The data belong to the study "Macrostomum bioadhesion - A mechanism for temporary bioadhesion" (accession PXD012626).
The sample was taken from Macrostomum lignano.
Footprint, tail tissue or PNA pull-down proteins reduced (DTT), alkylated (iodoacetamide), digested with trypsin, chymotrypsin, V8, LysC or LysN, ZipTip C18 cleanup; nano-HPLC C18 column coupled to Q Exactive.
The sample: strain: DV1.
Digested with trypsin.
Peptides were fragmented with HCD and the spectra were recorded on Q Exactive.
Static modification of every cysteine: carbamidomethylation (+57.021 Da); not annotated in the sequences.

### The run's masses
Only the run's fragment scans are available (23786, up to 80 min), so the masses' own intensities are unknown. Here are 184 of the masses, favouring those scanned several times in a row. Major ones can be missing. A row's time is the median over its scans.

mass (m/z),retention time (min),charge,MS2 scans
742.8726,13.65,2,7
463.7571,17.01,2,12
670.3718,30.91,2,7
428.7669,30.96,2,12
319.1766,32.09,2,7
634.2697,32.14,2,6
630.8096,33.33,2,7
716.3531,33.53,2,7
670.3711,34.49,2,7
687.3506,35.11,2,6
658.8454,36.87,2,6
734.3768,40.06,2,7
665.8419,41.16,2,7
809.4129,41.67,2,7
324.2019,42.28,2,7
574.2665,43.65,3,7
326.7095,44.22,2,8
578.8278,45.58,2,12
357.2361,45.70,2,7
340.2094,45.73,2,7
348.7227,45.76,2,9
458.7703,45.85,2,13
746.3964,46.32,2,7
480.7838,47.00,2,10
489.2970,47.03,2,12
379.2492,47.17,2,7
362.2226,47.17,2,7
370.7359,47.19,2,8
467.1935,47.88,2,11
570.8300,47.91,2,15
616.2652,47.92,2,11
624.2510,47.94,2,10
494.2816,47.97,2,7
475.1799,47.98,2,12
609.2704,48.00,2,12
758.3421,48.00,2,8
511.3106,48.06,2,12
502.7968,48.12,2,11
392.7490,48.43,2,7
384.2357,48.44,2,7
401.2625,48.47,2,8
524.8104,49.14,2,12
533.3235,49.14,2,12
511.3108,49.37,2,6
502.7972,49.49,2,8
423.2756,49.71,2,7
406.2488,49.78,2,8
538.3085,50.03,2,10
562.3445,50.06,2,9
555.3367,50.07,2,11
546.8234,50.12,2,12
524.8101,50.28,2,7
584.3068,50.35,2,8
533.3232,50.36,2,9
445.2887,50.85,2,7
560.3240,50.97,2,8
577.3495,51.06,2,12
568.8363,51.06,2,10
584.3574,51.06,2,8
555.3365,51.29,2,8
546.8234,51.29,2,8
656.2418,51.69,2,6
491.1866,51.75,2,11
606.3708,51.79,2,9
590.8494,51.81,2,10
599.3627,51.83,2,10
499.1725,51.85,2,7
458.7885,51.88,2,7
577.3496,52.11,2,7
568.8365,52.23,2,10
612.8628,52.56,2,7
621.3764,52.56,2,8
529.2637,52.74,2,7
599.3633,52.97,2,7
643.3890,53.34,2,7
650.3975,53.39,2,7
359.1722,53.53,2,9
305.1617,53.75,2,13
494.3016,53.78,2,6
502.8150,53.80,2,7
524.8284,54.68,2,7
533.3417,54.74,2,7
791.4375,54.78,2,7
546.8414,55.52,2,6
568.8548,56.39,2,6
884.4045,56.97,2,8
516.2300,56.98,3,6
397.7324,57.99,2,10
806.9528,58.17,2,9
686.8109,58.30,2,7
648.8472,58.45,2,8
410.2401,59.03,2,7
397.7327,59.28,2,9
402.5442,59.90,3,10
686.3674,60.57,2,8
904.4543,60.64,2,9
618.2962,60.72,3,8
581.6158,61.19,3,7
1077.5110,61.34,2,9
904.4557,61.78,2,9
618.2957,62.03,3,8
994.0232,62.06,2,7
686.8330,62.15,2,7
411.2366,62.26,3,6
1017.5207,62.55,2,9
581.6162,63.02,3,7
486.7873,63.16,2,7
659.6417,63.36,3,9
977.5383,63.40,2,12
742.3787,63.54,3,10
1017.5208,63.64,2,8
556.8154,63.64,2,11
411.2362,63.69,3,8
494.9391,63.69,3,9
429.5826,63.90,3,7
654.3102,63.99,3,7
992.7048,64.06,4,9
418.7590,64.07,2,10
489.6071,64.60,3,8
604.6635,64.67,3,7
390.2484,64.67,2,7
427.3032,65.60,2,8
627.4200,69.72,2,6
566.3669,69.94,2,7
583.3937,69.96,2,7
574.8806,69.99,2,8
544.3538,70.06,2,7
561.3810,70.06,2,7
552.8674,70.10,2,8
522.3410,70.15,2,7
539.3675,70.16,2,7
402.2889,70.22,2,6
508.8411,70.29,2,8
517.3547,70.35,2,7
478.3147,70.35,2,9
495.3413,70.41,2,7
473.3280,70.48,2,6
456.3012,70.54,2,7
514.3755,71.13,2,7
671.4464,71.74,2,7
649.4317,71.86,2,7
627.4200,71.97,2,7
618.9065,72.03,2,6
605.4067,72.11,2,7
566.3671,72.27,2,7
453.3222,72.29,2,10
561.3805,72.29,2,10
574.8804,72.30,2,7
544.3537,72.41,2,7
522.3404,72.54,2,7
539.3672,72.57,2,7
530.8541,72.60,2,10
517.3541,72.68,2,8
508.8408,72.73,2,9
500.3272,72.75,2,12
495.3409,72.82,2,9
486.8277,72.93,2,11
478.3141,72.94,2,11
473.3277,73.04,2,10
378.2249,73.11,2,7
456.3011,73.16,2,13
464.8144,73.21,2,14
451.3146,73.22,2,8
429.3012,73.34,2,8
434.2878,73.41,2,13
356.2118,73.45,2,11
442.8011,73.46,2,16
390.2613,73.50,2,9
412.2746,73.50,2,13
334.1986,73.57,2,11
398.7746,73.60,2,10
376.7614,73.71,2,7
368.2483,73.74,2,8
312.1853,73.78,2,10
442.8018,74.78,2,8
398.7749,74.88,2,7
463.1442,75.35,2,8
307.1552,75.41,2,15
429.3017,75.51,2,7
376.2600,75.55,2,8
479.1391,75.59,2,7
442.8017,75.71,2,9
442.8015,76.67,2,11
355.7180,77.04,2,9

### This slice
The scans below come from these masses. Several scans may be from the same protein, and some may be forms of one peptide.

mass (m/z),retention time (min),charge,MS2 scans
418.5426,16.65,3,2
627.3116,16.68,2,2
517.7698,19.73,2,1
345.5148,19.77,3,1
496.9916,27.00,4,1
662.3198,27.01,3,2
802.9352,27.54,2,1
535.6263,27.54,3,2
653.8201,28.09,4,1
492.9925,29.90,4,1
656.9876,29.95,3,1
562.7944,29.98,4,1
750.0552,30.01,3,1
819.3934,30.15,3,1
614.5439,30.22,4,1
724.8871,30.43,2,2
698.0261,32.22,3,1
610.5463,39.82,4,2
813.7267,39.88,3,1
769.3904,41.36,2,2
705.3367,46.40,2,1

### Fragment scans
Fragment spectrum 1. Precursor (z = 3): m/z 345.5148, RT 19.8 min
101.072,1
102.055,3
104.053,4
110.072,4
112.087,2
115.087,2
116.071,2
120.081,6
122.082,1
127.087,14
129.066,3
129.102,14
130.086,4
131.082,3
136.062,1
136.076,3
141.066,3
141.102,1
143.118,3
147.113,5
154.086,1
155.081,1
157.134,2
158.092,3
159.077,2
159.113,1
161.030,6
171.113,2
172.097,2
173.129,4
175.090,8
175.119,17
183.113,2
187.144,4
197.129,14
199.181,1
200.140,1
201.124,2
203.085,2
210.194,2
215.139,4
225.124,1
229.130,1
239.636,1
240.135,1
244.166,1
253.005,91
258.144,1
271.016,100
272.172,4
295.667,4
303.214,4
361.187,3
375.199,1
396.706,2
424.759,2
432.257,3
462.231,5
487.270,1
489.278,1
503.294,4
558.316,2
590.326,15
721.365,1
Suggested sequence: ELAMSAERK (prob. 90%)
Marked peaks: 147.113 -> y1+ | 303.214 -> y2+ | 432.257 -> y3+ | 503.294 -> y4+ | 590.326 -> y5+ | 295.667 -> y5++ | 721.365 -> y6+ | 361.187 -> y6++ | 396.706 -> y7++ | 129.102 -> y1-H2O+ | 130.086 -> y1-NH3+ | 225.124 -> b2-H2O+ | 102.055 -> a1+ | 215.139 -> a2+ | 104.053 -> M immonium | 112.087 -> R-NH3 immonium

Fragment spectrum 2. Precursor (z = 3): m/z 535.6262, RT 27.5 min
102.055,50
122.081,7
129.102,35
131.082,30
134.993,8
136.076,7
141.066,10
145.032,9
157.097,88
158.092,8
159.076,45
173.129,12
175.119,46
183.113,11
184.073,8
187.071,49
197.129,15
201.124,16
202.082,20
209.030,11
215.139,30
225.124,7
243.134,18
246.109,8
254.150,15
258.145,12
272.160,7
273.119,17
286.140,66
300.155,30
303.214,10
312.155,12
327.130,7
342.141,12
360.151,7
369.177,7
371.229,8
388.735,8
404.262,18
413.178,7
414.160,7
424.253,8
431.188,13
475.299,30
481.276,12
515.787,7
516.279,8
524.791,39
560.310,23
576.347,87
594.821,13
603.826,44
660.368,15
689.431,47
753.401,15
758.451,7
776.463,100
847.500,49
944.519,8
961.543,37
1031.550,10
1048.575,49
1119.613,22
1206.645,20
Suggested sequence: VGELSASNASLTATKR (prob. 99%)
Marked peaks: 175.119 -> y1+ | 303.214 -> y2+ | 404.262 -> y3+ | 475.299 -> y4+ | 576.347 -> y5+ | 689.431 -> y6+ | 776.463 -> y7+ | 388.735 -> y7++ | 847.500 -> y8+ | 424.253 -> y8++ | 961.543 -> y9+ | 481.276 -> y9++ | 1048.575 -> y10+ | 524.791 -> y10++ | 1119.613 -> y11+ | 560.310 -> y11++ | 1206.645 -> y12+ | 603.826 -> y12++ | 660.368 -> y13++ | 753.401 -> y15++ | 157.097 -> b2+ | 286.140 -> b3+ | 158.092 -> y1-NH3+ | 758.451 -> y7-H2O+ | 944.519 -> y9-NH3+ | 1031.550 -> y10-NH3+ | 515.787 -> y10-H2O++ | 516.279 -> y10-NH3++ | 594.821 -> y12-H2O++ | 129.102 -> a2+ | 258.145 -> a3+ | 131.082 -> int SA-CO | 141.066 -> int SA-H2O | 159.076 -> int SA | 173.129 -> int LS-CO | 183.113 -> int LS-H2O | 184.073 -> int SN-H2O | 187.071 -> int GE | 197.129 -> int LT-H2O | 201.124 -> int LS | 202.082 -> int SN | 215.139 -> int LT | 225.124 -> int EL-H2O | 243.134 -> int EL | 246.109 -> int SAS | 254.150 -> int LSA-H2O | 272.160 -> int LSA | 273.119 -> int ASN | 300.155 -> int GEL | 360.151 -> int SASN | 102.055 -> E immonium

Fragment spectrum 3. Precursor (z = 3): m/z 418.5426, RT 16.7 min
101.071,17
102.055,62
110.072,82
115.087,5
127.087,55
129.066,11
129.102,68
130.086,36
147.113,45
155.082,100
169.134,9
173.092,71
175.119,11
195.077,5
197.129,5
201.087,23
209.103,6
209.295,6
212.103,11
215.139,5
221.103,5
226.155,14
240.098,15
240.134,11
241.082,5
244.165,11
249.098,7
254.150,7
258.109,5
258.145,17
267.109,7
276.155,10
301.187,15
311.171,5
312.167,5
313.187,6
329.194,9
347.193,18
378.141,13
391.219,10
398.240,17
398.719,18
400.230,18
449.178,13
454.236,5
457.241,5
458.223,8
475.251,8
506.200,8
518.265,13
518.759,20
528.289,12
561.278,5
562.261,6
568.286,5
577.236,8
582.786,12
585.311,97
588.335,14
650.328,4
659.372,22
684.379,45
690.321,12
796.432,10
Suggested sequence: AEQEHALQAEK (prob. 99%)
Marked peaks: 147.113 -> y1+ | 276.155 -> y2+ | 347.193 -> y3+ | 475.251 -> y4+ | 588.335 -> y5+ | 659.372 -> y6+ | 796.432 -> y7+ | 398.719 -> y7++ | 201.087 -> b2+ | 129.102 -> y1-H2O+ | 130.086 -> y1-NH3+ | 258.145 -> y2-H2O+ | 457.241 -> y4-H2O+ | 458.223 -> y4-NH3+ | 454.236 -> y8-H2O++ | 518.265 -> y9-H2O++ | 518.759 -> y9-NH3++ | 582.786 -> y10-H2O++ | 577.236 -> b5-H2O+ | 173.092 -> a2+ | 313.187 -> int ALQ | 101.071 -> Q immonium | 102.055 -> E immonium | 110.072 -> H immonium

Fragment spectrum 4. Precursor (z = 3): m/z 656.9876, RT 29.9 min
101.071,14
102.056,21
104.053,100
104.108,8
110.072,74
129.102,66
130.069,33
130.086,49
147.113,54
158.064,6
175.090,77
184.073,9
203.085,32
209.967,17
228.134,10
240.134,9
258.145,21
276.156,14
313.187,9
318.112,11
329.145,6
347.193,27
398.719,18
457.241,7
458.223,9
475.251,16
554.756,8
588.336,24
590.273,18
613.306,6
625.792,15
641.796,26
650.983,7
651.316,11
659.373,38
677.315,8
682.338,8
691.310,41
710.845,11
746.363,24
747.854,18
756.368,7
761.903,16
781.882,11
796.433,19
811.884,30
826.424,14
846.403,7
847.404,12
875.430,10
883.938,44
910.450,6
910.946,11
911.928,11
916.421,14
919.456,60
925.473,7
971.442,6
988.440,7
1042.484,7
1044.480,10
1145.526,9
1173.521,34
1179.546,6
Against scan 3, this peptide measures about 715.34 Da heavier. The peaks in common include scan 3's y1+, y2+, y3+, y4+, y5+, y6+, y7+ and y7++. Moved by the same mass: scan 3's b2+ to 916.421 (b8+ here).
Suggested sequence: MADELRAEQEHALQAEK (prob. 99%)
Marked peaks: 147.113 -> y1+ | 276.156 -> y2+ | 347.193 -> y3+ | 475.251 -> y4+ | 588.336 -> y5+ | 659.373 -> y6+ | 796.433 -> y7+ | 398.719 -> y7++ | 925.473 -> y8+ | 761.903 -> y13++ | 826.424 -> y14++ | 883.938 -> y15++ | 919.456 -> y16++ | 613.306 -> y16+++ | 203.085 -> b2+ | 318.112 -> b3+ | 916.421 -> b8+ | 1044.480 -> b9+ | 1173.521 -> b10+ | 691.310 -> b12++ | 747.854 -> b13++ | 811.884 -> b14++ | 847.404 -> b15++ | 911.928 -> b16++ | 129.102 -> y1-H2O+ | 130.086 -> y1-NH3+ | 258.145 -> y2-H2O+ | 130.069 -> y2-NH3++ | 457.241 -> y4-H2O+ | 458.223 -> y4-NH3+ | 875.430 -> y15-NH3++ | 910.450 -> y16-H2O++ | 910.946 -> y16-NH3++ | 175.090 -> a2+ | 1145.526 -> a10+ | 650.983 -> parent-H2O+++ | 651.316 -> parent-NH3+++ | 313.187 -> int ALQ | 329.145 -> int AEQ | 101.071 -> Q immonium | 102.056 -> E immonium | 104.053 -> M immonium | 110.072 -> H immonium

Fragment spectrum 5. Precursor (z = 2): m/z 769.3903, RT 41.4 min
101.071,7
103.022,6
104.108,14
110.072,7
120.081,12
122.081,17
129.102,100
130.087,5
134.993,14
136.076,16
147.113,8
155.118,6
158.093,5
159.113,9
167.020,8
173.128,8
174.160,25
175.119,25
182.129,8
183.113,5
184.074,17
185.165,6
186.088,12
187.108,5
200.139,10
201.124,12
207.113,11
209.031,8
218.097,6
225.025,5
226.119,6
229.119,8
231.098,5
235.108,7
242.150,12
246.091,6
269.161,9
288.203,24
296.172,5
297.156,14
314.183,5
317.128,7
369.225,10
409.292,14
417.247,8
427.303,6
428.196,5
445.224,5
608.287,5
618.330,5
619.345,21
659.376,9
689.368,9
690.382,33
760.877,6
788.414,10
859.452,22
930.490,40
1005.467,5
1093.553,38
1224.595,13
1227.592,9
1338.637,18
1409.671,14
Suggested sequence: KANMYAAELEELR (prob. 99%)
Marked peaks: 175.119 -> y1+ | 288.203 -> y2+ | 417.247 -> y3+ | 659.376 -> y5+ | 788.414 -> y6+ | 859.452 -> y7+ | 930.490 -> y8+ | 1093.553 -> y9+ | 1224.595 -> y10+ | 1338.637 -> y11+ | 1409.671 -> y12+ | 200.139 -> b2+ | 314.183 -> b3+ | 445.224 -> b4+ | 608.287 -> b5+ | 158.093 -> y1-NH3+ | 182.129 -> b2-H2O+ | 183.113 -> b2-NH3+ | 296.172 -> b3-H2O+ | 297.156 -> b3-NH3+ | 428.196 -> b4-NH3+ | 760.877 -> parent-NH3++ | 317.128 -> int ANM | 136.076 -> Y immonium

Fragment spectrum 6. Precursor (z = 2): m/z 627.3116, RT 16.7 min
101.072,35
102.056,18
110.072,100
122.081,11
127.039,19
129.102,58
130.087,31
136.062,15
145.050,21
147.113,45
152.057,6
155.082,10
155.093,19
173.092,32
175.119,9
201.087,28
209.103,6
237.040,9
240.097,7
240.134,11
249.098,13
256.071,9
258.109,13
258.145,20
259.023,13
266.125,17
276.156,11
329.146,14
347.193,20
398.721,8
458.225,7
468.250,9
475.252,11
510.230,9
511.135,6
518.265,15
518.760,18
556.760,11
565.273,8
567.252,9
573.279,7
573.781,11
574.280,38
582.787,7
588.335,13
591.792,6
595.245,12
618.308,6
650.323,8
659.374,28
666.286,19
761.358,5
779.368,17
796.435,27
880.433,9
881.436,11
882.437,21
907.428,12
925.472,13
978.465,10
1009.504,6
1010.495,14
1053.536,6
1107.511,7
Same neutral mass as scan 3, at another charge and at about the same time. Shared peaks include scan 3's y1+, y2+, y3+, y4+, y5+, y6+, y7+ and y7++.
Suggested sequence: AEQEHALQAEK (prob. 99%)
Marked peaks: 147.113 -> y1+ | 276.156 -> y2+ | 347.193 -> y3+ | 475.252 -> y4+ | 588.335 -> y5+ | 659.374 -> y6+ | 796.435 -> y7+ | 398.721 -> y7++ | 925.472 -> y8+ | 1053.536 -> y9+ | 591.792 -> y10++ | 201.087 -> b2+ | 329.146 -> b3+ | 595.245 -> b5+ | 666.286 -> b6+ | 779.368 -> b7+ | 907.428 -> b8+ | 978.465 -> b9+ | 1107.511 -> b10+ | 129.102 -> y1-H2O+ | 130.087 -> y1-NH3+ | 258.145 -> y2-H2O+ | 458.225 -> y4-NH3+ | 518.265 -> y9-H2O++ | 518.760 -> y9-NH3++ | 582.787 -> y10-H2O++ | 761.358 -> b7-H2O+ | 173.092 -> a2+ | 567.252 -> a5+ | 618.308 -> parent-H2O++ | 209.103 -> int HA | 240.097 -> int EQ-H2O | 258.109 -> int EQ | 101.072 -> Q immonium | 102.056 -> E immonium | 110.072 -> H immonium

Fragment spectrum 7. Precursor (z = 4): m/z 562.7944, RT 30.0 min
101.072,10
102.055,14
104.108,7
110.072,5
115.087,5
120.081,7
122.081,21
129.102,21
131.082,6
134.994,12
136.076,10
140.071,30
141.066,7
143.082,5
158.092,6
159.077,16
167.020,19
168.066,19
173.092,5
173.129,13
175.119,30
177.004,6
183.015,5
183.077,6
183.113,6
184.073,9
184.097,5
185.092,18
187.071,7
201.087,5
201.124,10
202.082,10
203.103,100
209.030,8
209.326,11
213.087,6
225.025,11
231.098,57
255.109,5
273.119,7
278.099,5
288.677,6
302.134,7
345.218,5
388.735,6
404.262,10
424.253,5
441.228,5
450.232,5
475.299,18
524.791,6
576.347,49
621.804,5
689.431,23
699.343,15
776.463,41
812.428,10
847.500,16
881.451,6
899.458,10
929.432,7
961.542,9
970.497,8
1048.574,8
Compared with scan 2, the neutral mass is about 643.29 Da heavier. The peaks in common include that scan's y6+, y7+, y7++, y8+, y8++, y9+, y10+ and y10++. Moved by the same mass: scan 2's b3+ to 929.432 (b9+ here).
Suggested sequence: TEAADRVGELSASNASLTATKR (prob. 99%)
Marked peaks: 175.119 -> y1+ | 404.262 -> y3+ | 475.299 -> y4+ | 576.347 -> y5+ | 288.677 -> y5++ | 689.431 -> y6+ | 345.218 -> y6++ | 776.463 -> y7+ | 388.735 -> y7++ | 847.500 -> y8+ | 424.253 -> y8++ | 961.542 -> y9+ | 1048.574 -> y10+ | 524.791 -> y10++ | 231.098 -> b2+ | 302.134 -> b3+ | 929.432 -> b9+ | 158.092 -> y1-NH3+ | 213.087 -> b2-H2O+ | 203.103 -> a2+ | 115.087 -> int AA-CO | 131.082 -> int SA-CO | 141.066 -> int SA-H2O | 143.082 -> int AA | 159.077 -> int SA | 173.092 -> int TA | 173.129 -> int LS-CO | 183.077 -> int EA-H2O | 183.113 -> int LS-H2O | 184.073 -> int SN-H2O | 187.071 -> int AD | 201.087 -> int EA | 201.124 -> int LS | 202.082 -> int SN | 255.109 -> int ASN-H2O | 273.119 -> int ASN | 102.055 -> E immonium

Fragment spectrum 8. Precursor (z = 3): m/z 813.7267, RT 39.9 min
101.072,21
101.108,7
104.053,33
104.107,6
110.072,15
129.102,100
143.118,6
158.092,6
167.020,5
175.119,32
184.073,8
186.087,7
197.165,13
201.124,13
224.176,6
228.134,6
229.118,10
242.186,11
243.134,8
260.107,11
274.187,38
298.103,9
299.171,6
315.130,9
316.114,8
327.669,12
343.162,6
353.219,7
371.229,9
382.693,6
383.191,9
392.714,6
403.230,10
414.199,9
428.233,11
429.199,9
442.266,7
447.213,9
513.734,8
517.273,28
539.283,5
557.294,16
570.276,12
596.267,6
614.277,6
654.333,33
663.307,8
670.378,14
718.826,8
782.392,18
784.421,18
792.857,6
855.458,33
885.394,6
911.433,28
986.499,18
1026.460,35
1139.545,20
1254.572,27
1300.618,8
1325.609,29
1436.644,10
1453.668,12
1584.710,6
Suggested sequence: KLEADINAMQADLDEQHNEVR (prob. 99%)
Marked peaks: 175.119 -> y1+ | 274.187 -> y2+ | 403.230 -> y3+ | 517.273 -> y4+ | 654.333 -> y5+ | 327.669 -> y5++ | 782.392 -> y6+ | 911.433 -> y7+ | 1026.460 -> y8+ | 513.734 -> y8++ | 1139.545 -> y9+ | 570.276 -> y9++ | 1254.572 -> y10+ | 1325.609 -> y11+ | 663.307 -> y11++ | 1453.668 -> y12+ | 1584.710 -> y13+ | 792.857 -> y13++ | 885.394 -> y15++ | 242.186 -> b2+ | 371.229 -> b3+ | 442.266 -> b4+ | 557.294 -> b5+ | 670.378 -> b6+ | 784.421 -> b7+ | 392.714 -> b7++ | 855.458 -> b8+ | 428.233 -> b8++ | 986.499 -> b9+ | 1300.618 -> b12+ | 158.092 -> y1-NH3+ | 382.693 -> y6-H2O++ | 447.213 -> y7-H2O++ | 1436.644 -> y12-NH3+ | 718.826 -> y12-NH3++ | 224.176 -> b2-H2O+ | 353.219 -> b3-H2O+ | 539.283 -> b5-H2O+ | 101.108 -> a1+ | 186.087 -> int NA | 201.124 -> int DI-CO | 228.134 -> int IN | 229.118 -> int DI | 243.134 -> int LE | 260.107 -> int MQ | 298.103 -> int EAD-H2O | 299.171 -> int INA | 315.130 -> int QAD | 316.114 -> int EAD | 343.162 -> int DIN | 414.199 -> int ADIN | 429.199 -> int LEAD | 101.072 -> Q immonium | 104.053 -> M immonium | 110.072 -> H immonium

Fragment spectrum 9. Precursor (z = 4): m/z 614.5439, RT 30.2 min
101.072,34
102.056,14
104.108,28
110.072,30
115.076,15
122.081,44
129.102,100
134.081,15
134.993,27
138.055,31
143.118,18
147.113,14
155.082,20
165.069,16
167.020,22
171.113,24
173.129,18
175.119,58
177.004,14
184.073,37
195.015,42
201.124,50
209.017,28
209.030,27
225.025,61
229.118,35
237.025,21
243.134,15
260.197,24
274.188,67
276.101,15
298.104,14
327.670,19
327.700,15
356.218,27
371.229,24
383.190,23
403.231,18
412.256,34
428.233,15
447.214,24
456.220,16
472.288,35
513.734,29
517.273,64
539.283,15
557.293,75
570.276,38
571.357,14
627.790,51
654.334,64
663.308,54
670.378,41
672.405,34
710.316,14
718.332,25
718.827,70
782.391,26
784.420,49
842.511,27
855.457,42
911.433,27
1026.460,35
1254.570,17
Against scan 8, the neutral mass is about 15.99 Da heavier. Shared peaks include that scan's y5++, y6+, y7+, y8+, y8++, y9++, y10+ and y11++.
Suggested sequence: KLEADINAM[+15.9949]QADLDEQHNEVR (prob. 99%)
Marked peaks: 175.119 -> y1+ | 274.188 -> y2+ | 403.231 -> y3+ | 517.273 -> y4+ | 654.334 -> y5+ | 327.670 -> y5++ | 782.391 -> y6+ | 911.433 -> y7+ | 456.220 -> y7++ | 1026.460 -> y8+ | 513.734 -> y8++ | 570.276 -> y9++ | 1254.570 -> y10+ | 627.790 -> y10++ | 663.308 -> y11++ | 371.229 -> b3+ | 557.293 -> b5+ | 670.378 -> b6+ | 784.420 -> b7+ | 855.457 -> b8+ | 428.233 -> b8++ | 383.190 -> y6-NH3++ | 447.214 -> y7-H2O++ | 718.332 -> y12-H2O++ | 718.827 -> y12-NH3++ | 539.283 -> b5-H2O+ | 201.124 -> int DI-CO | 229.118 -> int DI | 243.134 -> int LE | 276.101 -> int M[+15.9949]Q | 101.072 -> Q immonium | 102.056 -> E immonium | 110.072 -> H immonium

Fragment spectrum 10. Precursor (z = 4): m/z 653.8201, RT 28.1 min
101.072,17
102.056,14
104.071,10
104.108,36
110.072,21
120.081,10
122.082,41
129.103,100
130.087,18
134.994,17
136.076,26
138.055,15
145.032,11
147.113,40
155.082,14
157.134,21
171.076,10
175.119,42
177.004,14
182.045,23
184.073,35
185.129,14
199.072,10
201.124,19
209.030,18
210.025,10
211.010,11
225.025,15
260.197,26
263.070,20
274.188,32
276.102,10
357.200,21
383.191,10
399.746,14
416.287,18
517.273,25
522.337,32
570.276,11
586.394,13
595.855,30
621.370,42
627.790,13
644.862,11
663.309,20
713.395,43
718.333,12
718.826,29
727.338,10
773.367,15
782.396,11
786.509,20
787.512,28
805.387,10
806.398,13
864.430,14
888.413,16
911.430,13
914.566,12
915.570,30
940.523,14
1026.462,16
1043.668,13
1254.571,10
Suggested sequence: RKLEADINAM[+15.9949]QADLDEQHNEVR picked at isotope +1 (prob. 98%)
Marked peaks: 175.119 -> y1+ | 274.188 -> y2+ | 517.273 -> y4+ | 782.396 -> y6+ | 911.430 -> y7+ | 1026.462 -> y8+ | 570.276 -> y9++ | 1254.571 -> y10+ | 627.790 -> y10++ | 663.309 -> y11++ | 727.338 -> y12++ | 713.395 -> b6+ | 357.200 -> b6++ | 940.523 -> b8+ | 718.333 -> y12-H2O++ | 718.826 -> y12-NH3++ | 101.072 -> Q immonium | 102.056 -> E immonium | 110.072 -> H immonium

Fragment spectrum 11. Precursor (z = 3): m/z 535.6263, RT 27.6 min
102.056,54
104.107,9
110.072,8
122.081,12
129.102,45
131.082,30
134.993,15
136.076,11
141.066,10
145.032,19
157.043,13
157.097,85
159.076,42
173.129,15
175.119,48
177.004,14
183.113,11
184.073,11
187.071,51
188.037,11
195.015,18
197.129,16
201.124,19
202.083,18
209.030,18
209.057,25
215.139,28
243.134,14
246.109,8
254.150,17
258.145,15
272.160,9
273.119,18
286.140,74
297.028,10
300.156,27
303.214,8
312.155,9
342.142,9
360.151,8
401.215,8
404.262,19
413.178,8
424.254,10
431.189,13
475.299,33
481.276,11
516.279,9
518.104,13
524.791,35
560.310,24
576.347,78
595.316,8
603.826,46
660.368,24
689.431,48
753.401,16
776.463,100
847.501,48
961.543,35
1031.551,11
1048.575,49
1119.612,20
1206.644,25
Same precursor as scan 2 and at about the same time. Recurring here: scan 2's y10+, y10++, y11+, y11++, y12+, y12++, y13++ and y15++.
Suggested sequence: VGELSASNASLTATKR (prob. 99%)
Marked peaks: 175.119 -> y1+ | 303.214 -> y2+ | 404.262 -> y3+ | 475.299 -> y4+ | 576.347 -> y5+ | 689.431 -> y6+ | 776.463 -> y7+ | 847.501 -> y8+ | 424.254 -> y8++ | 961.543 -> y9+ | 481.276 -> y9++ | 1048.575 -> y10+ | 524.791 -> y10++ | 1119.612 -> y11+ | 560.310 -> y11++ | 1206.644 -> y12+ | 603.826 -> y12++ | 660.368 -> y13++ | 753.401 -> y15++ | 157.097 -> b2+ | 286.140 -> b3+ | 1031.551 -> y10-NH3+ | 516.279 -> y10-NH3++ | 595.316 -> y12-NH3++ | 129.102 -> a2+ | 258.145 -> a3+ | 131.082 -> int SA-CO | 141.066 -> int SA-H2O | 159.076 -> int SA | 173.129 -> int LS-CO | 183.113 -> int LS-H2O | 184.073 -> int SN-H2O | 187.071 -> int GE | 197.129 -> int LT-H2O | 201.124 -> int LS | 202.083 -> int SN | 215.139 -> int LT | 243.134 -> int EL | 246.109 -> int SAS | 254.150 -> int LSA-H2O | 272.160 -> int LSA | 273.119 -> int ASN | 300.156 -> int GEL | 360.151 -> int SASN | 102.056 -> E immonium

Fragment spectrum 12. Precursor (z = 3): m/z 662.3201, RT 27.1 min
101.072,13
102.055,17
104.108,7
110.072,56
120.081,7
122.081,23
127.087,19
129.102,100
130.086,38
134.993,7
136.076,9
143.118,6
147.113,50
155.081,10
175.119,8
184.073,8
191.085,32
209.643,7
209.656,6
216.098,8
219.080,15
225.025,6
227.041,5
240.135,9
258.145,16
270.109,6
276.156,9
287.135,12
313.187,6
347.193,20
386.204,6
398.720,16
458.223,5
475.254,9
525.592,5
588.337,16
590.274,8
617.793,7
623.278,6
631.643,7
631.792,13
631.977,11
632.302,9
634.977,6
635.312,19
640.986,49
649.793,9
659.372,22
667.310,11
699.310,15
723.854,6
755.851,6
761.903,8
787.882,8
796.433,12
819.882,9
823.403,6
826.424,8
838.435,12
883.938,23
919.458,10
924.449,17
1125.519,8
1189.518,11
Against scan 4, the neutral mass is about 16.00 Da heavier. Recurring here: scan 4's y5+, y6+, y7+, y7++, y13++, y14++, y15++ and y16++. Moved by the same mass, divided by the ion's charge: that scan's b2+ to 219.080, b10+ to 1189.518, b12++ to 699.310, b13++ to 755.851, b14++ to 819.882.
Suggested sequence: M[+15.9949]ADELRAEQEHALQAEK (prob. 99%)
Marked peaks: 147.113 -> y1+ | 276.156 -> y2+ | 347.193 -> y3+ | 475.254 -> y4+ | 588.337 -> y5+ | 659.372 -> y6+ | 796.433 -> y7+ | 398.720 -> y7++ | 761.903 -> y13++ | 826.424 -> y14++ | 883.938 -> y15++ | 919.458 -> y16++ | 219.080 -> b2+ | 1189.518 -> b10+ | 699.310 -> b12++ | 755.851 -> b13++ | 819.882 -> b14++ | 129.102 -> y1-H2O+ | 130.086 -> y1-NH3+ | 258.145 -> y2-H2O+ | 458.223 -> y4-NH3+ | 155.081 -> b2-CH4SO+ | 270.109 -> b3-CH4SO+ | 1125.519 -> b10-CH4SO+ | 191.085 -> a2+ | 640.986 -> parent-CH4SO+++ | 313.187 -> int ALQ | 101.072 -> Q immonium | 102.055 -> E immonium | 110.072 -> H immonium

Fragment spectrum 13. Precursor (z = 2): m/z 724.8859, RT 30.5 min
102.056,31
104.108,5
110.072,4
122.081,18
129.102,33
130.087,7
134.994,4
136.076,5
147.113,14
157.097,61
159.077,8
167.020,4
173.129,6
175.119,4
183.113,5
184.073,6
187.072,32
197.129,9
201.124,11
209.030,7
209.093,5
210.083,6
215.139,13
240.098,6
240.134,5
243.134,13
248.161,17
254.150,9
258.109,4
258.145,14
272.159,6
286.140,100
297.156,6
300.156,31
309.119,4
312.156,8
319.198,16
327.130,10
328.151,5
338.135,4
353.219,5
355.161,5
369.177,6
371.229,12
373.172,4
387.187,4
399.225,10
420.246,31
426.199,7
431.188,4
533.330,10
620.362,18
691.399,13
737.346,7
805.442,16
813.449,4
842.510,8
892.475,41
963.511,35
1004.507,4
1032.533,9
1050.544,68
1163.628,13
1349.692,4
Relative to scan 2, this peptide measures about 156.10 Da lighter. The peaks in common include scan 2's b2+ and b3+. Shifted by that mass: scan 2's y2+ to 147.113 (y1+ here), y3+ to 248.161 (y2+ here), y4+ to 319.198 (y3+ here), y5+ to 420.246 (y4+ here), y6+ to 533.330 (y5+ here).
Suggested sequence: VGELSASNASLTATK (prob. 99%)
Marked peaks: 147.113 -> y1+ | 248.161 -> y2+ | 319.198 -> y3+ | 420.246 -> y4+ | 533.330 -> y5+ | 620.362 -> y6+ | 691.399 -> y7+ | 805.442 -> y8+ | 892.475 -> y9+ | 963.511 -> y10+ | 1050.544 -> y11+ | 1163.628 -> y12+ | 1349.692 -> y14+ | 157.097 -> b2+ | 286.140 -> b3+ | 399.225 -> b4+ | 130.087 -> y1-NH3+ | 1032.533 -> y11-H2O+ | 129.102 -> a2+ | 258.145 -> a3+ | 371.229 -> a4+ | 159.077 -> int SA | 173.129 -> int LS-CO | 183.113 -> int LS-H2O | 187.072 -> int GE | 197.129 -> int LT-H2O | 201.124 -> int LS | 215.139 -> int LT | 243.134 -> int EL | 254.150 -> int LSA-H2O | 272.159 -> int LSA | 300.156 -> int GEL | 387.187 -> int GELS | 102.056 -> E immonium

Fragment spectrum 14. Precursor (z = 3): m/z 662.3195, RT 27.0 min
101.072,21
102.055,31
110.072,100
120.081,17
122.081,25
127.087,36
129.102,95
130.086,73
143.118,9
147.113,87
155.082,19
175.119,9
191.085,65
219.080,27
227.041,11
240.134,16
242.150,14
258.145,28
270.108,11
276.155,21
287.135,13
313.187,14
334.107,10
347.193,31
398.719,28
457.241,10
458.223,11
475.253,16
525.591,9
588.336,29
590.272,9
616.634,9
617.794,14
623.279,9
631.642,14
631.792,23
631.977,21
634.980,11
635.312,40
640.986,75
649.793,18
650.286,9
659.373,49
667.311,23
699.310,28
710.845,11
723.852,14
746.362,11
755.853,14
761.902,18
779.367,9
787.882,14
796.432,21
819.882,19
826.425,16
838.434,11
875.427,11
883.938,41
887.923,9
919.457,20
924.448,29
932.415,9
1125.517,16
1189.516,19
Same precursor as scan 12 and at about the same time. The peaks in common include scan 12's y5+, y6+, y7+, y7++, y13++, y14++, y15++ and y16++.
Suggested sequence: M[+15.9949]ADELRAEQEHALQAEK (prob. 99%)
Marked peaks: 147.113 -> y1+ | 276.155 -> y2+ | 347.193 -> y3+ | 475.253 -> y4+ | 588.336 -> y5+ | 659.373 -> y6+ | 796.432 -> y7+ | 398.719 -> y7++ | 761.902 -> y13++ | 826.425 -> y14++ | 883.938 -> y15++ | 919.457 -> y16++ | 219.080 -> b2+ | 334.107 -> b3+ | 932.415 -> b8+ | 1189.516 -> b10+ | 699.310 -> b12++ | 755.853 -> b13++ | 819.882 -> b14++ | 129.102 -> y1-H2O+ | 130.086 -> y1-NH3+ | 258.145 -> y2-H2O+ | 457.241 -> y4-H2O+ | 458.223 -> y4-NH3+ | 875.427 -> y15-NH3++ | 155.082 -> b2-CH4SO+ | 270.108 -> b3-CH4SO+ | 1125.517 -> b10-CH4SO+ | 191.085 -> a2+ | 640.986 -> parent-CH4SO+++ | 242.150 -> int LQ | 313.187 -> int ALQ | 101.072 -> Q immonium | 102.055 -> E immonium | 110.072 -> H immonium

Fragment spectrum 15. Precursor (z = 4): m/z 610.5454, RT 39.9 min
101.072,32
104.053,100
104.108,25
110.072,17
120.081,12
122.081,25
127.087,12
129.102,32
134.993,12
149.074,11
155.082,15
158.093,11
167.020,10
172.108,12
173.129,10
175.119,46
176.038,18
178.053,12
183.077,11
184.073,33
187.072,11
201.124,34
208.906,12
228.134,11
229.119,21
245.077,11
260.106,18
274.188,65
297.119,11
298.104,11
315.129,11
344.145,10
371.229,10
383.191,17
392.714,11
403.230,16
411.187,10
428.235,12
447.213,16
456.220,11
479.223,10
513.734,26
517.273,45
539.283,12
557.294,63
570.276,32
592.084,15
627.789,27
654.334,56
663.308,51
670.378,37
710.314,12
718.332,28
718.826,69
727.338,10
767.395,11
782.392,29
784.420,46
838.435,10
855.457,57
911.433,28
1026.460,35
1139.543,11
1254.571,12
The same neutral mass as scan 8, in a different charge state and at about the same time. Shared peaks include scan 8's y6+, y7+, y8+, y8++, y9+, y9++, y10+ and y11++.
Suggested sequence: KLEADINAMQADLDEQHNEVR (prob. 99%)
Marked peaks: 175.119 -> y1+ | 274.188 -> y2+ | 403.230 -> y3+ | 517.273 -> y4+ | 654.334 -> y5+ | 782.392 -> y6+ | 911.433 -> y7+ | 456.220 -> y7++ | 1026.460 -> y8+ | 513.734 -> y8++ | 1139.543 -> y9+ | 570.276 -> y9++ | 1254.571 -> y10+ | 627.789 -> y10++ | 663.308 -> y11++ | 727.338 -> y12++ | 371.229 -> b3+ | 557.294 -> b5+ | 670.378 -> b6+ | 784.420 -> b7+ | 392.714 -> b7++ | 855.457 -> b8+ | 428.235 -> b8++ | 158.093 -> y1-NH3+ | 447.213 -> y7-H2O++ | 718.332 -> y12-H2O++ | 718.826 -> y12-NH3++ | 539.283 -> b5-H2O+ | 767.395 -> b7-NH3+ | 838.435 -> b8-NH3+ | 187.072 -> int AD | 201.124 -> int DI-CO | 228.134 -> int IN | 229.119 -> int DI | 245.077 -> int DE | 260.106 -> int MQ | 315.129 -> int QAD | 344.145 -> int DLD | 101.072 -> Q immonium | 104.053 -> M immonium | 110.072 -> H immonium

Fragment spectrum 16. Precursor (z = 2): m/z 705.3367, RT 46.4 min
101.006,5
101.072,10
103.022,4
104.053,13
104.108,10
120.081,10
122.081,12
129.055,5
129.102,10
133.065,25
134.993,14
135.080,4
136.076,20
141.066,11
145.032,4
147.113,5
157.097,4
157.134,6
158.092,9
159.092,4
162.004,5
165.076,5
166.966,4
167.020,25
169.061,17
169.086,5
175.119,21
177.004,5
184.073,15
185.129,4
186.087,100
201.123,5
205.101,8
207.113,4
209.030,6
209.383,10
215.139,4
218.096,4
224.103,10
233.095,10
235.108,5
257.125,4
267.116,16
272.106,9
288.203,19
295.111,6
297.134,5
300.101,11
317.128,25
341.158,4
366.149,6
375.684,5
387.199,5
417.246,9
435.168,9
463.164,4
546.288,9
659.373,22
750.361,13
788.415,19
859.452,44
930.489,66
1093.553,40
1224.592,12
Against scan 5, the neutral mass is about 128.11 Da lighter. Recurring here: that scan's y2+, y3+, y5+, y6+, y7+, y8+, y9+ and y10+.
Suggested sequence: ANMYAAELEELR (prob. 90%)
Marked peaks: 175.119 -> y1+ | 288.203 -> y2+ | 417.246 -> y3+ | 546.288 -> y4+ | 659.373 -> y5+ | 788.415 -> y6+ | 859.452 -> y7+ | 930.489 -> y8+ | 1093.553 -> y9+ | 1224.592 -> y10+ | 186.087 -> b2+ | 317.128 -> b3+ | 169.061 -> b2-NH3+ | 300.101 -> b3-NH3+ | 463.164 -> b4-NH3+ | 158.092 -> a2+ | 207.113 -> int YA-CO | 235.108 -> int YA | 267.116 -> int MY-CO | 295.111 -> int MY | 366.149 -> int MYA | 104.053 -> M immonium | 136.076 -> Y immonium

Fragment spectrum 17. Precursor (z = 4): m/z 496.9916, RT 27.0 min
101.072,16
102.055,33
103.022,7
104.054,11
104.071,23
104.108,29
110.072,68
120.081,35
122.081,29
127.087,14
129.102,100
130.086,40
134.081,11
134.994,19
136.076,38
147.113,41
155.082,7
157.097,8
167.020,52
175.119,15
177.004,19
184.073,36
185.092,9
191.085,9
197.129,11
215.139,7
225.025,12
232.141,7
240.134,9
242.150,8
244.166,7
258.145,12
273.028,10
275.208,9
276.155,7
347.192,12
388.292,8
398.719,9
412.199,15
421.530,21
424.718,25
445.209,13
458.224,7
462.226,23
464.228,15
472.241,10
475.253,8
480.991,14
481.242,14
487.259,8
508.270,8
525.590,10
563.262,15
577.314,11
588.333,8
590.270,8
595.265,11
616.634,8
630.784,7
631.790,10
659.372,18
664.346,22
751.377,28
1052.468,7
Same neutral mass as scan 14, at another charge and at about the same time. Shared peaks include scan 14's y1+, y2+, y3+, y4+, y5+, y6+ and y7++.
Suggested sequence: M[+15.9949]ADELRAEQEHALQAEK (prob. 99%)
Marked peaks: 147.113 -> y1+ | 276.155 -> y2+ | 347.192 -> y3+ | 475.253 -> y4+ | 588.333 -> y5+ | 659.372 -> y6+ | 398.719 -> y7++ | 508.270 -> y13+++ | 595.265 -> b10++ | 129.102 -> y1-H2O+ | 130.086 -> y1-NH3+ | 258.145 -> y2-H2O+ | 458.224 -> y4-NH3+ | 155.082 -> b2-CH4SO+ | 191.085 -> a2+ | 480.991 -> parent-CH4SO++++ | 101.072 -> Q immonium | 102.055 -> E immonium | 104.054 -> M immonium | 110.072 -> H immonium | 481.242 -> parent-CH4SO++++ iso1

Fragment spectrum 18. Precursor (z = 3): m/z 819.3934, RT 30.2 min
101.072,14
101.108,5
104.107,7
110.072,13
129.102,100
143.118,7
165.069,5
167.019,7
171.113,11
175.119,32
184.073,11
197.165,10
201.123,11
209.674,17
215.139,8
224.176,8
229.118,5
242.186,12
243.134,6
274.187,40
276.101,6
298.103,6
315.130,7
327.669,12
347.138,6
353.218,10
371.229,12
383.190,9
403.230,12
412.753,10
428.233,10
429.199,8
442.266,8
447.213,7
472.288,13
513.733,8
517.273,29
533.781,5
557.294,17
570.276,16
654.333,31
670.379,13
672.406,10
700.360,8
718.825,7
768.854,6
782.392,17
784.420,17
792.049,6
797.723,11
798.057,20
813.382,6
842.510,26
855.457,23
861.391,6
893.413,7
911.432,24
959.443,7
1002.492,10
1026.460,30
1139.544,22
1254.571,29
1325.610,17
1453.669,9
Suggested sequence: KLEADINAM[+15.9949]QADLDEQHNEVR picked at isotope +1 (prob. 99%)
Marked peaks: 175.119 -> y1+ | 274.187 -> y2+ | 403.230 -> y3+ | 517.273 -> y4+ | 654.333 -> y5+ | 327.669 -> y5++ | 782.392 -> y6+ | 911.432 -> y7+ | 1026.460 -> y8+ | 513.733 -> y8++ | 1139.544 -> y9+ | 570.276 -> y9++ | 1254.571 -> y10+ | 1325.610 -> y11+ | 1453.669 -> y12+ | 242.186 -> b2+ | 371.229 -> b3+ | 442.266 -> b4+ | 557.294 -> b5+ | 670.379 -> b6+ | 784.420 -> b7+ | 855.457 -> b8+ | 428.233 -> b8++ | 1002.492 -> b9+ | 447.213 -> y7-H2O++ | 718.825 -> y12-NH3++ | 224.176 -> b2-H2O+ | 353.218 -> b3-H2O+ | 101.108 -> a1+ | 797.723 -> parent-CH4SO+++ | 813.382 -> parent-NH3+++ | 201.123 -> int DI-CO | 215.139 -> int LE-CO | 229.118 -> int DI | 243.134 -> int LE | 276.101 -> int M[+15.9949]Q | 315.130 -> int QAD | 347.138 -> int AM[+15.9949]Q | 429.199 -> int LEAD | 101.072 -> Q immonium | 110.072 -> H immonium | 798.057 -> parent-CH4SO+++ iso1

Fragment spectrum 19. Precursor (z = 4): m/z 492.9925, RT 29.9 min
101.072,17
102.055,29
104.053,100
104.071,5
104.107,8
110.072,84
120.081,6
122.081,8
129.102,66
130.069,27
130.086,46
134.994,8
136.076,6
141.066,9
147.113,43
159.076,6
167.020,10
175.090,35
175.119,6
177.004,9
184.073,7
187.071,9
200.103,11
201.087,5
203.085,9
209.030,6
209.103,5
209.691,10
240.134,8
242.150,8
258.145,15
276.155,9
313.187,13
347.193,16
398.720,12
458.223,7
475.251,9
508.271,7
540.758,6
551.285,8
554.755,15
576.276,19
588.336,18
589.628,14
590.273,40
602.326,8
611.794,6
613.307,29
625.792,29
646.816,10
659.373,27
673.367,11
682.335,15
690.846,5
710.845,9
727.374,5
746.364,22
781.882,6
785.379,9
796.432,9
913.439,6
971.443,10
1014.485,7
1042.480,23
The same neutral mass as scan 4, at another charge and at about the same time. Shared peaks include scan 4's y2+, y3+, y4+, y5+, y6+, y7+, y7++ and y16+++.
Suggested sequence: MADELRAEQEHALQAEK (prob. 99%)
Marked peaks: 147.113 -> y1+ | 276.155 -> y2+ | 347.193 -> y3+ | 475.251 -> y4+ | 588.336 -> y5+ | 659.373 -> y6+ | 796.432 -> y7+ | 398.720 -> y7++ | 508.271 -> y13+++ | 551.285 -> y14+++ | 589.628 -> y15+++ | 613.307 -> y16+++ | 203.085 -> b2+ | 129.102 -> y1-H2O+ | 130.086 -> y1-NH3+ | 258.145 -> y2-H2O+ | 130.069 -> y2-NH3++ | 458.223 -> y4-NH3+ | 175.090 -> a2+ | 159.076 -> int AD-CO | 187.071 -> int AD | 200.103 -> int QA | 201.087 -> int AE | 209.103 -> int HA | 242.150 -> int LQ | 313.187 -> int ALQ | 101.072 -> Q immonium | 102.055 -> E immonium | 104.053 -> M immonium | 110.072 -> H immonium

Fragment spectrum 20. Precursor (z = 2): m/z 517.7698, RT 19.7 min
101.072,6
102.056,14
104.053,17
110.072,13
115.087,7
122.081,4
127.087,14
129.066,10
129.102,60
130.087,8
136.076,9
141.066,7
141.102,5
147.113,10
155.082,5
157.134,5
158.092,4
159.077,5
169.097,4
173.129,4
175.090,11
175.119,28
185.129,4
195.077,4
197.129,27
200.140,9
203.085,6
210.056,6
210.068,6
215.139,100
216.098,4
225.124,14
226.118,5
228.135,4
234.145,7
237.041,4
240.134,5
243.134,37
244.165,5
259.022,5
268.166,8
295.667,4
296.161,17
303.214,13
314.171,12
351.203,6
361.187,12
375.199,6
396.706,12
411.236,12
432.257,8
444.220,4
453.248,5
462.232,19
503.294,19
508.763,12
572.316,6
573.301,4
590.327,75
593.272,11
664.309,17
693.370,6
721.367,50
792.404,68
Same neutral mass as scan 1, at another charge and at about the same time. Shared peaks include that scan's y2+, y3+, y4+, y5+, y5++, y6+, y6++ and y7++.
Suggested sequence: ELAMSAERK (prob. 99%)
Marked peaks: 147.113 -> y1+ | 303.214 -> y2+ | 432.257 -> y3+ | 503.294 -> y4+ | 590.327 -> y5+ | 295.667 -> y5++ | 721.367 -> y6+ | 361.187 -> y6++ | 792.404 -> y7+ | 396.706 -> y7++ | 453.248 -> y8++ | 243.134 -> b2+ | 314.171 -> b3+ | 129.102 -> y1-H2O+ | 130.087 -> y1-NH3+ | 572.316 -> y5-H2O+ | 573.301 -> y5-NH3+ | 225.124 -> b2-H2O+ | 296.161 -> b3-H2O+ | 102.056 -> a1+ | 215.139 -> a2+ | 508.763 -> parent-H2O++ | 141.066 -> int SA-H2O | 157.134 -> int LA-CO | 159.077 -> int SA | 175.090 -> int AM-CO | 185.129 -> int LA | 203.085 -> int AM | 444.220 -> int SAER | 104.053 -> M immonium

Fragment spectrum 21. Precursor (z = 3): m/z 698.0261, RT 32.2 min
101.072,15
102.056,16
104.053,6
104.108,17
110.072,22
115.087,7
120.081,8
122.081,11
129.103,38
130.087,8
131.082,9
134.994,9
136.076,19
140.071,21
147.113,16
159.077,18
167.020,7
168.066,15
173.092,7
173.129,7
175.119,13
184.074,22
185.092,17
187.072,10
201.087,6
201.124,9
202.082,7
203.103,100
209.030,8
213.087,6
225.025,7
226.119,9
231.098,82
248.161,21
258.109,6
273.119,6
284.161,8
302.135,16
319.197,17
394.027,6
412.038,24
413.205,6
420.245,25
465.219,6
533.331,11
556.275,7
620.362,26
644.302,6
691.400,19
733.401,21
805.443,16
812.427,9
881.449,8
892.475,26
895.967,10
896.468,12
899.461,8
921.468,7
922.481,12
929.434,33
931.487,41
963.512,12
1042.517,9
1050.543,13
Compared with scan 7, this peptide measures about 156.09 Da lighter. Recurring here: that scan's b2+, b3+ and b9+. Moved by the same mass: that scan's y5+ to 420.245 (y4+ here), y6+ to 533.331 (y5+ here), y7+ to 620.362 (y6+ here), y8+ to 691.400 (y7+ here), y9+ to 805.443 (y8+ here).
Suggested sequence: TEAADRVGELSASNASLTATK (prob. 99%)
Marked peaks: 147.113 -> y1+ | 248.161 -> y2+ | 319.197 -> y3+ | 420.245 -> y4+ | 533.331 -> y5+ | 620.362 -> y6+ | 691.400 -> y7+ | 805.443 -> y8+ | 892.475 -> y9+ | 963.512 -> y10+ | 1050.543 -> y11+ | 895.967 -> y18++ | 931.487 -> y19++ | 231.098 -> b2+ | 302.135 -> b3+ | 644.302 -> b6+ | 929.434 -> b9+ | 465.219 -> b9++ | 1042.517 -> b10+ | 129.103 -> y1-H2O+ | 130.087 -> y1-NH3+ | 922.481 -> y19-H2O++ | 213.087 -> b2-H2O+ | 556.275 -> b11-H2O++ | 203.103 -> a2+ | 131.082 -> int SA-CO | 159.077 -> int SA | 173.092 -> int TA | 173.129 -> int LS-CO | 184.074 -> int SN-H2O | 187.072 -> int AD | 201.087 -> int EA | 201.124 -> int LS | 202.082 -> int SN | 258.109 -> int AAD | 273.119 -> int ASN | 102.056 -> E immonium | 896.468 -> y18++ iso1

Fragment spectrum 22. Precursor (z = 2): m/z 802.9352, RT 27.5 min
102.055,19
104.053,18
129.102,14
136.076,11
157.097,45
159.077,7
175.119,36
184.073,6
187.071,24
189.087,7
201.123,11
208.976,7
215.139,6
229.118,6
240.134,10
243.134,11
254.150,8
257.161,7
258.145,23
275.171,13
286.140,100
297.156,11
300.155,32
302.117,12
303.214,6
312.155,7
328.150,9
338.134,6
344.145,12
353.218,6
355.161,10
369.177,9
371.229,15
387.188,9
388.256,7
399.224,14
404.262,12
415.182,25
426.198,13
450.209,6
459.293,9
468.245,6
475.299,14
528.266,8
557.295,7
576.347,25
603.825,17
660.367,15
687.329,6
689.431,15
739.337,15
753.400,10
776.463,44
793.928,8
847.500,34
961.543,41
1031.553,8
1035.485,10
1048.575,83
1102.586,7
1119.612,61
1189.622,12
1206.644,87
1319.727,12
Same neutral mass as scan 2, at another charge and at about the same time. The peaks in common include that scan's y8+, y9+, y10+, y11+, y12+, y12++, y13++ and y15++.
Suggested sequence: VGELSASNASLTATKR (prob. 99%)
Marked peaks: 175.119 -> y1+ | 303.214 -> y2+ | 404.262 -> y3+ | 475.299 -> y4+ | 576.347 -> y5+ | 689.431 -> y6+ | 776.463 -> y7+ | 847.500 -> y8+ | 961.543 -> y9+ | 1048.575 -> y10+ | 1119.612 -> y11+ | 1206.644 -> y12+ | 603.825 -> y12++ | 1319.727 -> y13+ | 660.367 -> y13++ | 753.400 -> y15++ | 157.097 -> b2+ | 286.140 -> b3+ | 399.224 -> b4+ | 557.295 -> b6+ | 1031.553 -> y10-NH3+ | 1102.586 -> y11-NH3+ | 1189.622 -> y12-NH3+ | 468.245 -> b5-H2O+ | 129.102 -> a2+ | 258.145 -> a3+ | 371.229 -> a4+ | 793.928 -> parent-H2O++ | 159.077 -> int SA | 187.071 -> int GE | 201.123 -> int LS | 215.139 -> int LT | 243.134 -> int EL | 300.155 -> int GEL | 387.188 -> int GELS | 102.055 -> E immonium

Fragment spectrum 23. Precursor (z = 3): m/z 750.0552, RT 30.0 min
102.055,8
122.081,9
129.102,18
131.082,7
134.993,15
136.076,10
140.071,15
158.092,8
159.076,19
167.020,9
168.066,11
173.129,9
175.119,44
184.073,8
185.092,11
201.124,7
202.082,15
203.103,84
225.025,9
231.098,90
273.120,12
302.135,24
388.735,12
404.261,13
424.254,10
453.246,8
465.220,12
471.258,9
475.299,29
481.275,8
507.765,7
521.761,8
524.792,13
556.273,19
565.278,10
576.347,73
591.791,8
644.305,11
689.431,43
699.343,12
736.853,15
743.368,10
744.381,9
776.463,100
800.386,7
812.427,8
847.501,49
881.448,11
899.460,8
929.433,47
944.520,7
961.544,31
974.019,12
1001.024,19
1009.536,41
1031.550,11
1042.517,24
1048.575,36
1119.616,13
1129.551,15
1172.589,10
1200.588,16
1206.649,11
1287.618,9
Same neutral mass as scan 7, at another charge and at about the same time. Recurring here: that scan's y6+, y7+, y7++, y8+, y8++, y9+, y10+ and y10++.
Suggested sequence: TEAADRVGELSASNASLTATKR (prob. 99%)
Marked peaks: 175.119 -> y1+ | 404.261 -> y3+ | 475.299 -> y4+ | 576.347 -> y5+ | 689.431 -> y6+ | 776.463 -> y7+ | 388.735 -> y7++ | 847.501 -> y8+ | 424.254 -> y8++ | 961.544 -> y9+ | 481.275 -> y9++ | 1048.575 -> y10+ | 524.792 -> y10++ | 1119.616 -> y11+ | 1206.649 -> y12+ | 974.019 -> y19++ | 1009.536 -> y20++ | 231.098 -> b2+ | 302.135 -> b3+ | 644.305 -> b6+ | 743.368 -> b7+ | 800.386 -> b8+ | 929.433 -> b9+ | 465.220 -> b9++ | 1042.517 -> b10+ | 521.761 -> b10++ | 1129.551 -> b11+ | 565.278 -> b11++ | 1200.588 -> b12+ | 1287.618 -> b13+ | 736.853 -> b15++ | 158.092 -> y1-NH3+ | 944.520 -> y9-NH3+ | 1031.550 -> y10-NH3+ | 1001.024 -> y20-NH3++ | 556.273 -> b11-H2O++ | 591.791 -> b12-H2O++ | 203.103 -> a2+ | 1172.589 -> a12+ | 744.381 -> parent-NH3+++ | 131.082 -> int SA-CO | 159.076 -> int SA | 173.129 -> int LS-CO | 184.073 -> int SN-H2O | 201.124 -> int LS | 202.082 -> int SN | 273.120 -> int ASN | 102.055 -> E immonium

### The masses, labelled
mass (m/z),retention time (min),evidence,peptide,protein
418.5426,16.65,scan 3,AEQEHALQAEK,Paramyosin (A0A1I8JI03)
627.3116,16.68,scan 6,AEQEHALQAEK,Paramyosin (A0A1I8JI03)
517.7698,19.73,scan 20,ELAMSAERK,Paramyosin (A0A1I8JI03)
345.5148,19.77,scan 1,ELAMSAERK,Paramyosin (A0A1I8JI03)
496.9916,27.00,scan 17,M[+15.9949]ADELRAEQEHALQAEK,Paramyosin (A0A1I8JI03)
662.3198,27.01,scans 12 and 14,M[+15.9949]ADELRAEQEHALQAEK,Paramyosin (A0A1I8JI03)
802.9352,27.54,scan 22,VGELSASNASLTATKR,Paramyosin (A0A1I8JI03)
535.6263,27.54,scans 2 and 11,VGELSASNASLTATKR,Paramyosin (A0A1I8JI03)
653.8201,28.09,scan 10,RKLEADINAM[+15.9949]QADLDEQHNEVR picked at isotope +1,Paramyosin (A0A1I8JI03)
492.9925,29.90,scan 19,MADELRAEQEHALQAEK,Paramyosin (A0A1I8JI03)
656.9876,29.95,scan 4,MADELRAEQEHALQAEK,Paramyosin (A0A1I8JI03)
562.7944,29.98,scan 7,TEAADRVGELSASNASLTATKR,Paramyosin (A0A1I8JI03)
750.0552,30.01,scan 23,TEAADRVGELSASNASLTATKR,Paramyosin (A0A1I8JI03)
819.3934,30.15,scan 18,KLEADINAM[+15.9949]QADLDEQHNEVR picked at isotope +1,Paramyosin (A0A1I8JI03)
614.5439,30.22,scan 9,KLEADINAM[+15.9949]QADLDEQHNEVR,Paramyosin (A0A1I8JI03)
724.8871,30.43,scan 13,VGELSASNASLTATK,Paramyosin (A0A1I8JI03)
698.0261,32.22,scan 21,TEAADRVGELSASNASLTATK,Paramyosin (A0A1I8JI03)
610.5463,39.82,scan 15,KLEADINAMQADLDEQHNEVR,Paramyosin (A0A1I8JI03)
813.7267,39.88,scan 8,KLEADINAMQADLDEQHNEVR,Paramyosin (A0A1I8JI03)
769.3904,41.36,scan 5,KANMYAAELEELR,Paramyosin (A0A1I8JI03)
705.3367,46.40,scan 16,ANMYAAELEELR,Paramyosin (A0A1I8JI03)

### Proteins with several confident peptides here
- Scans 1, 2, 3, 4, 5, 6, 7, 8, 9, 10, 11, 12, 13, 14, 15, 16, 17, 18, 19, 20, 21, 22 and 23: 11 peptides of Paramyosin (A0A1I8JI03). These scans cover residues 1695-1715, 1733-1775 and 1791-1807 of its 1988 residues.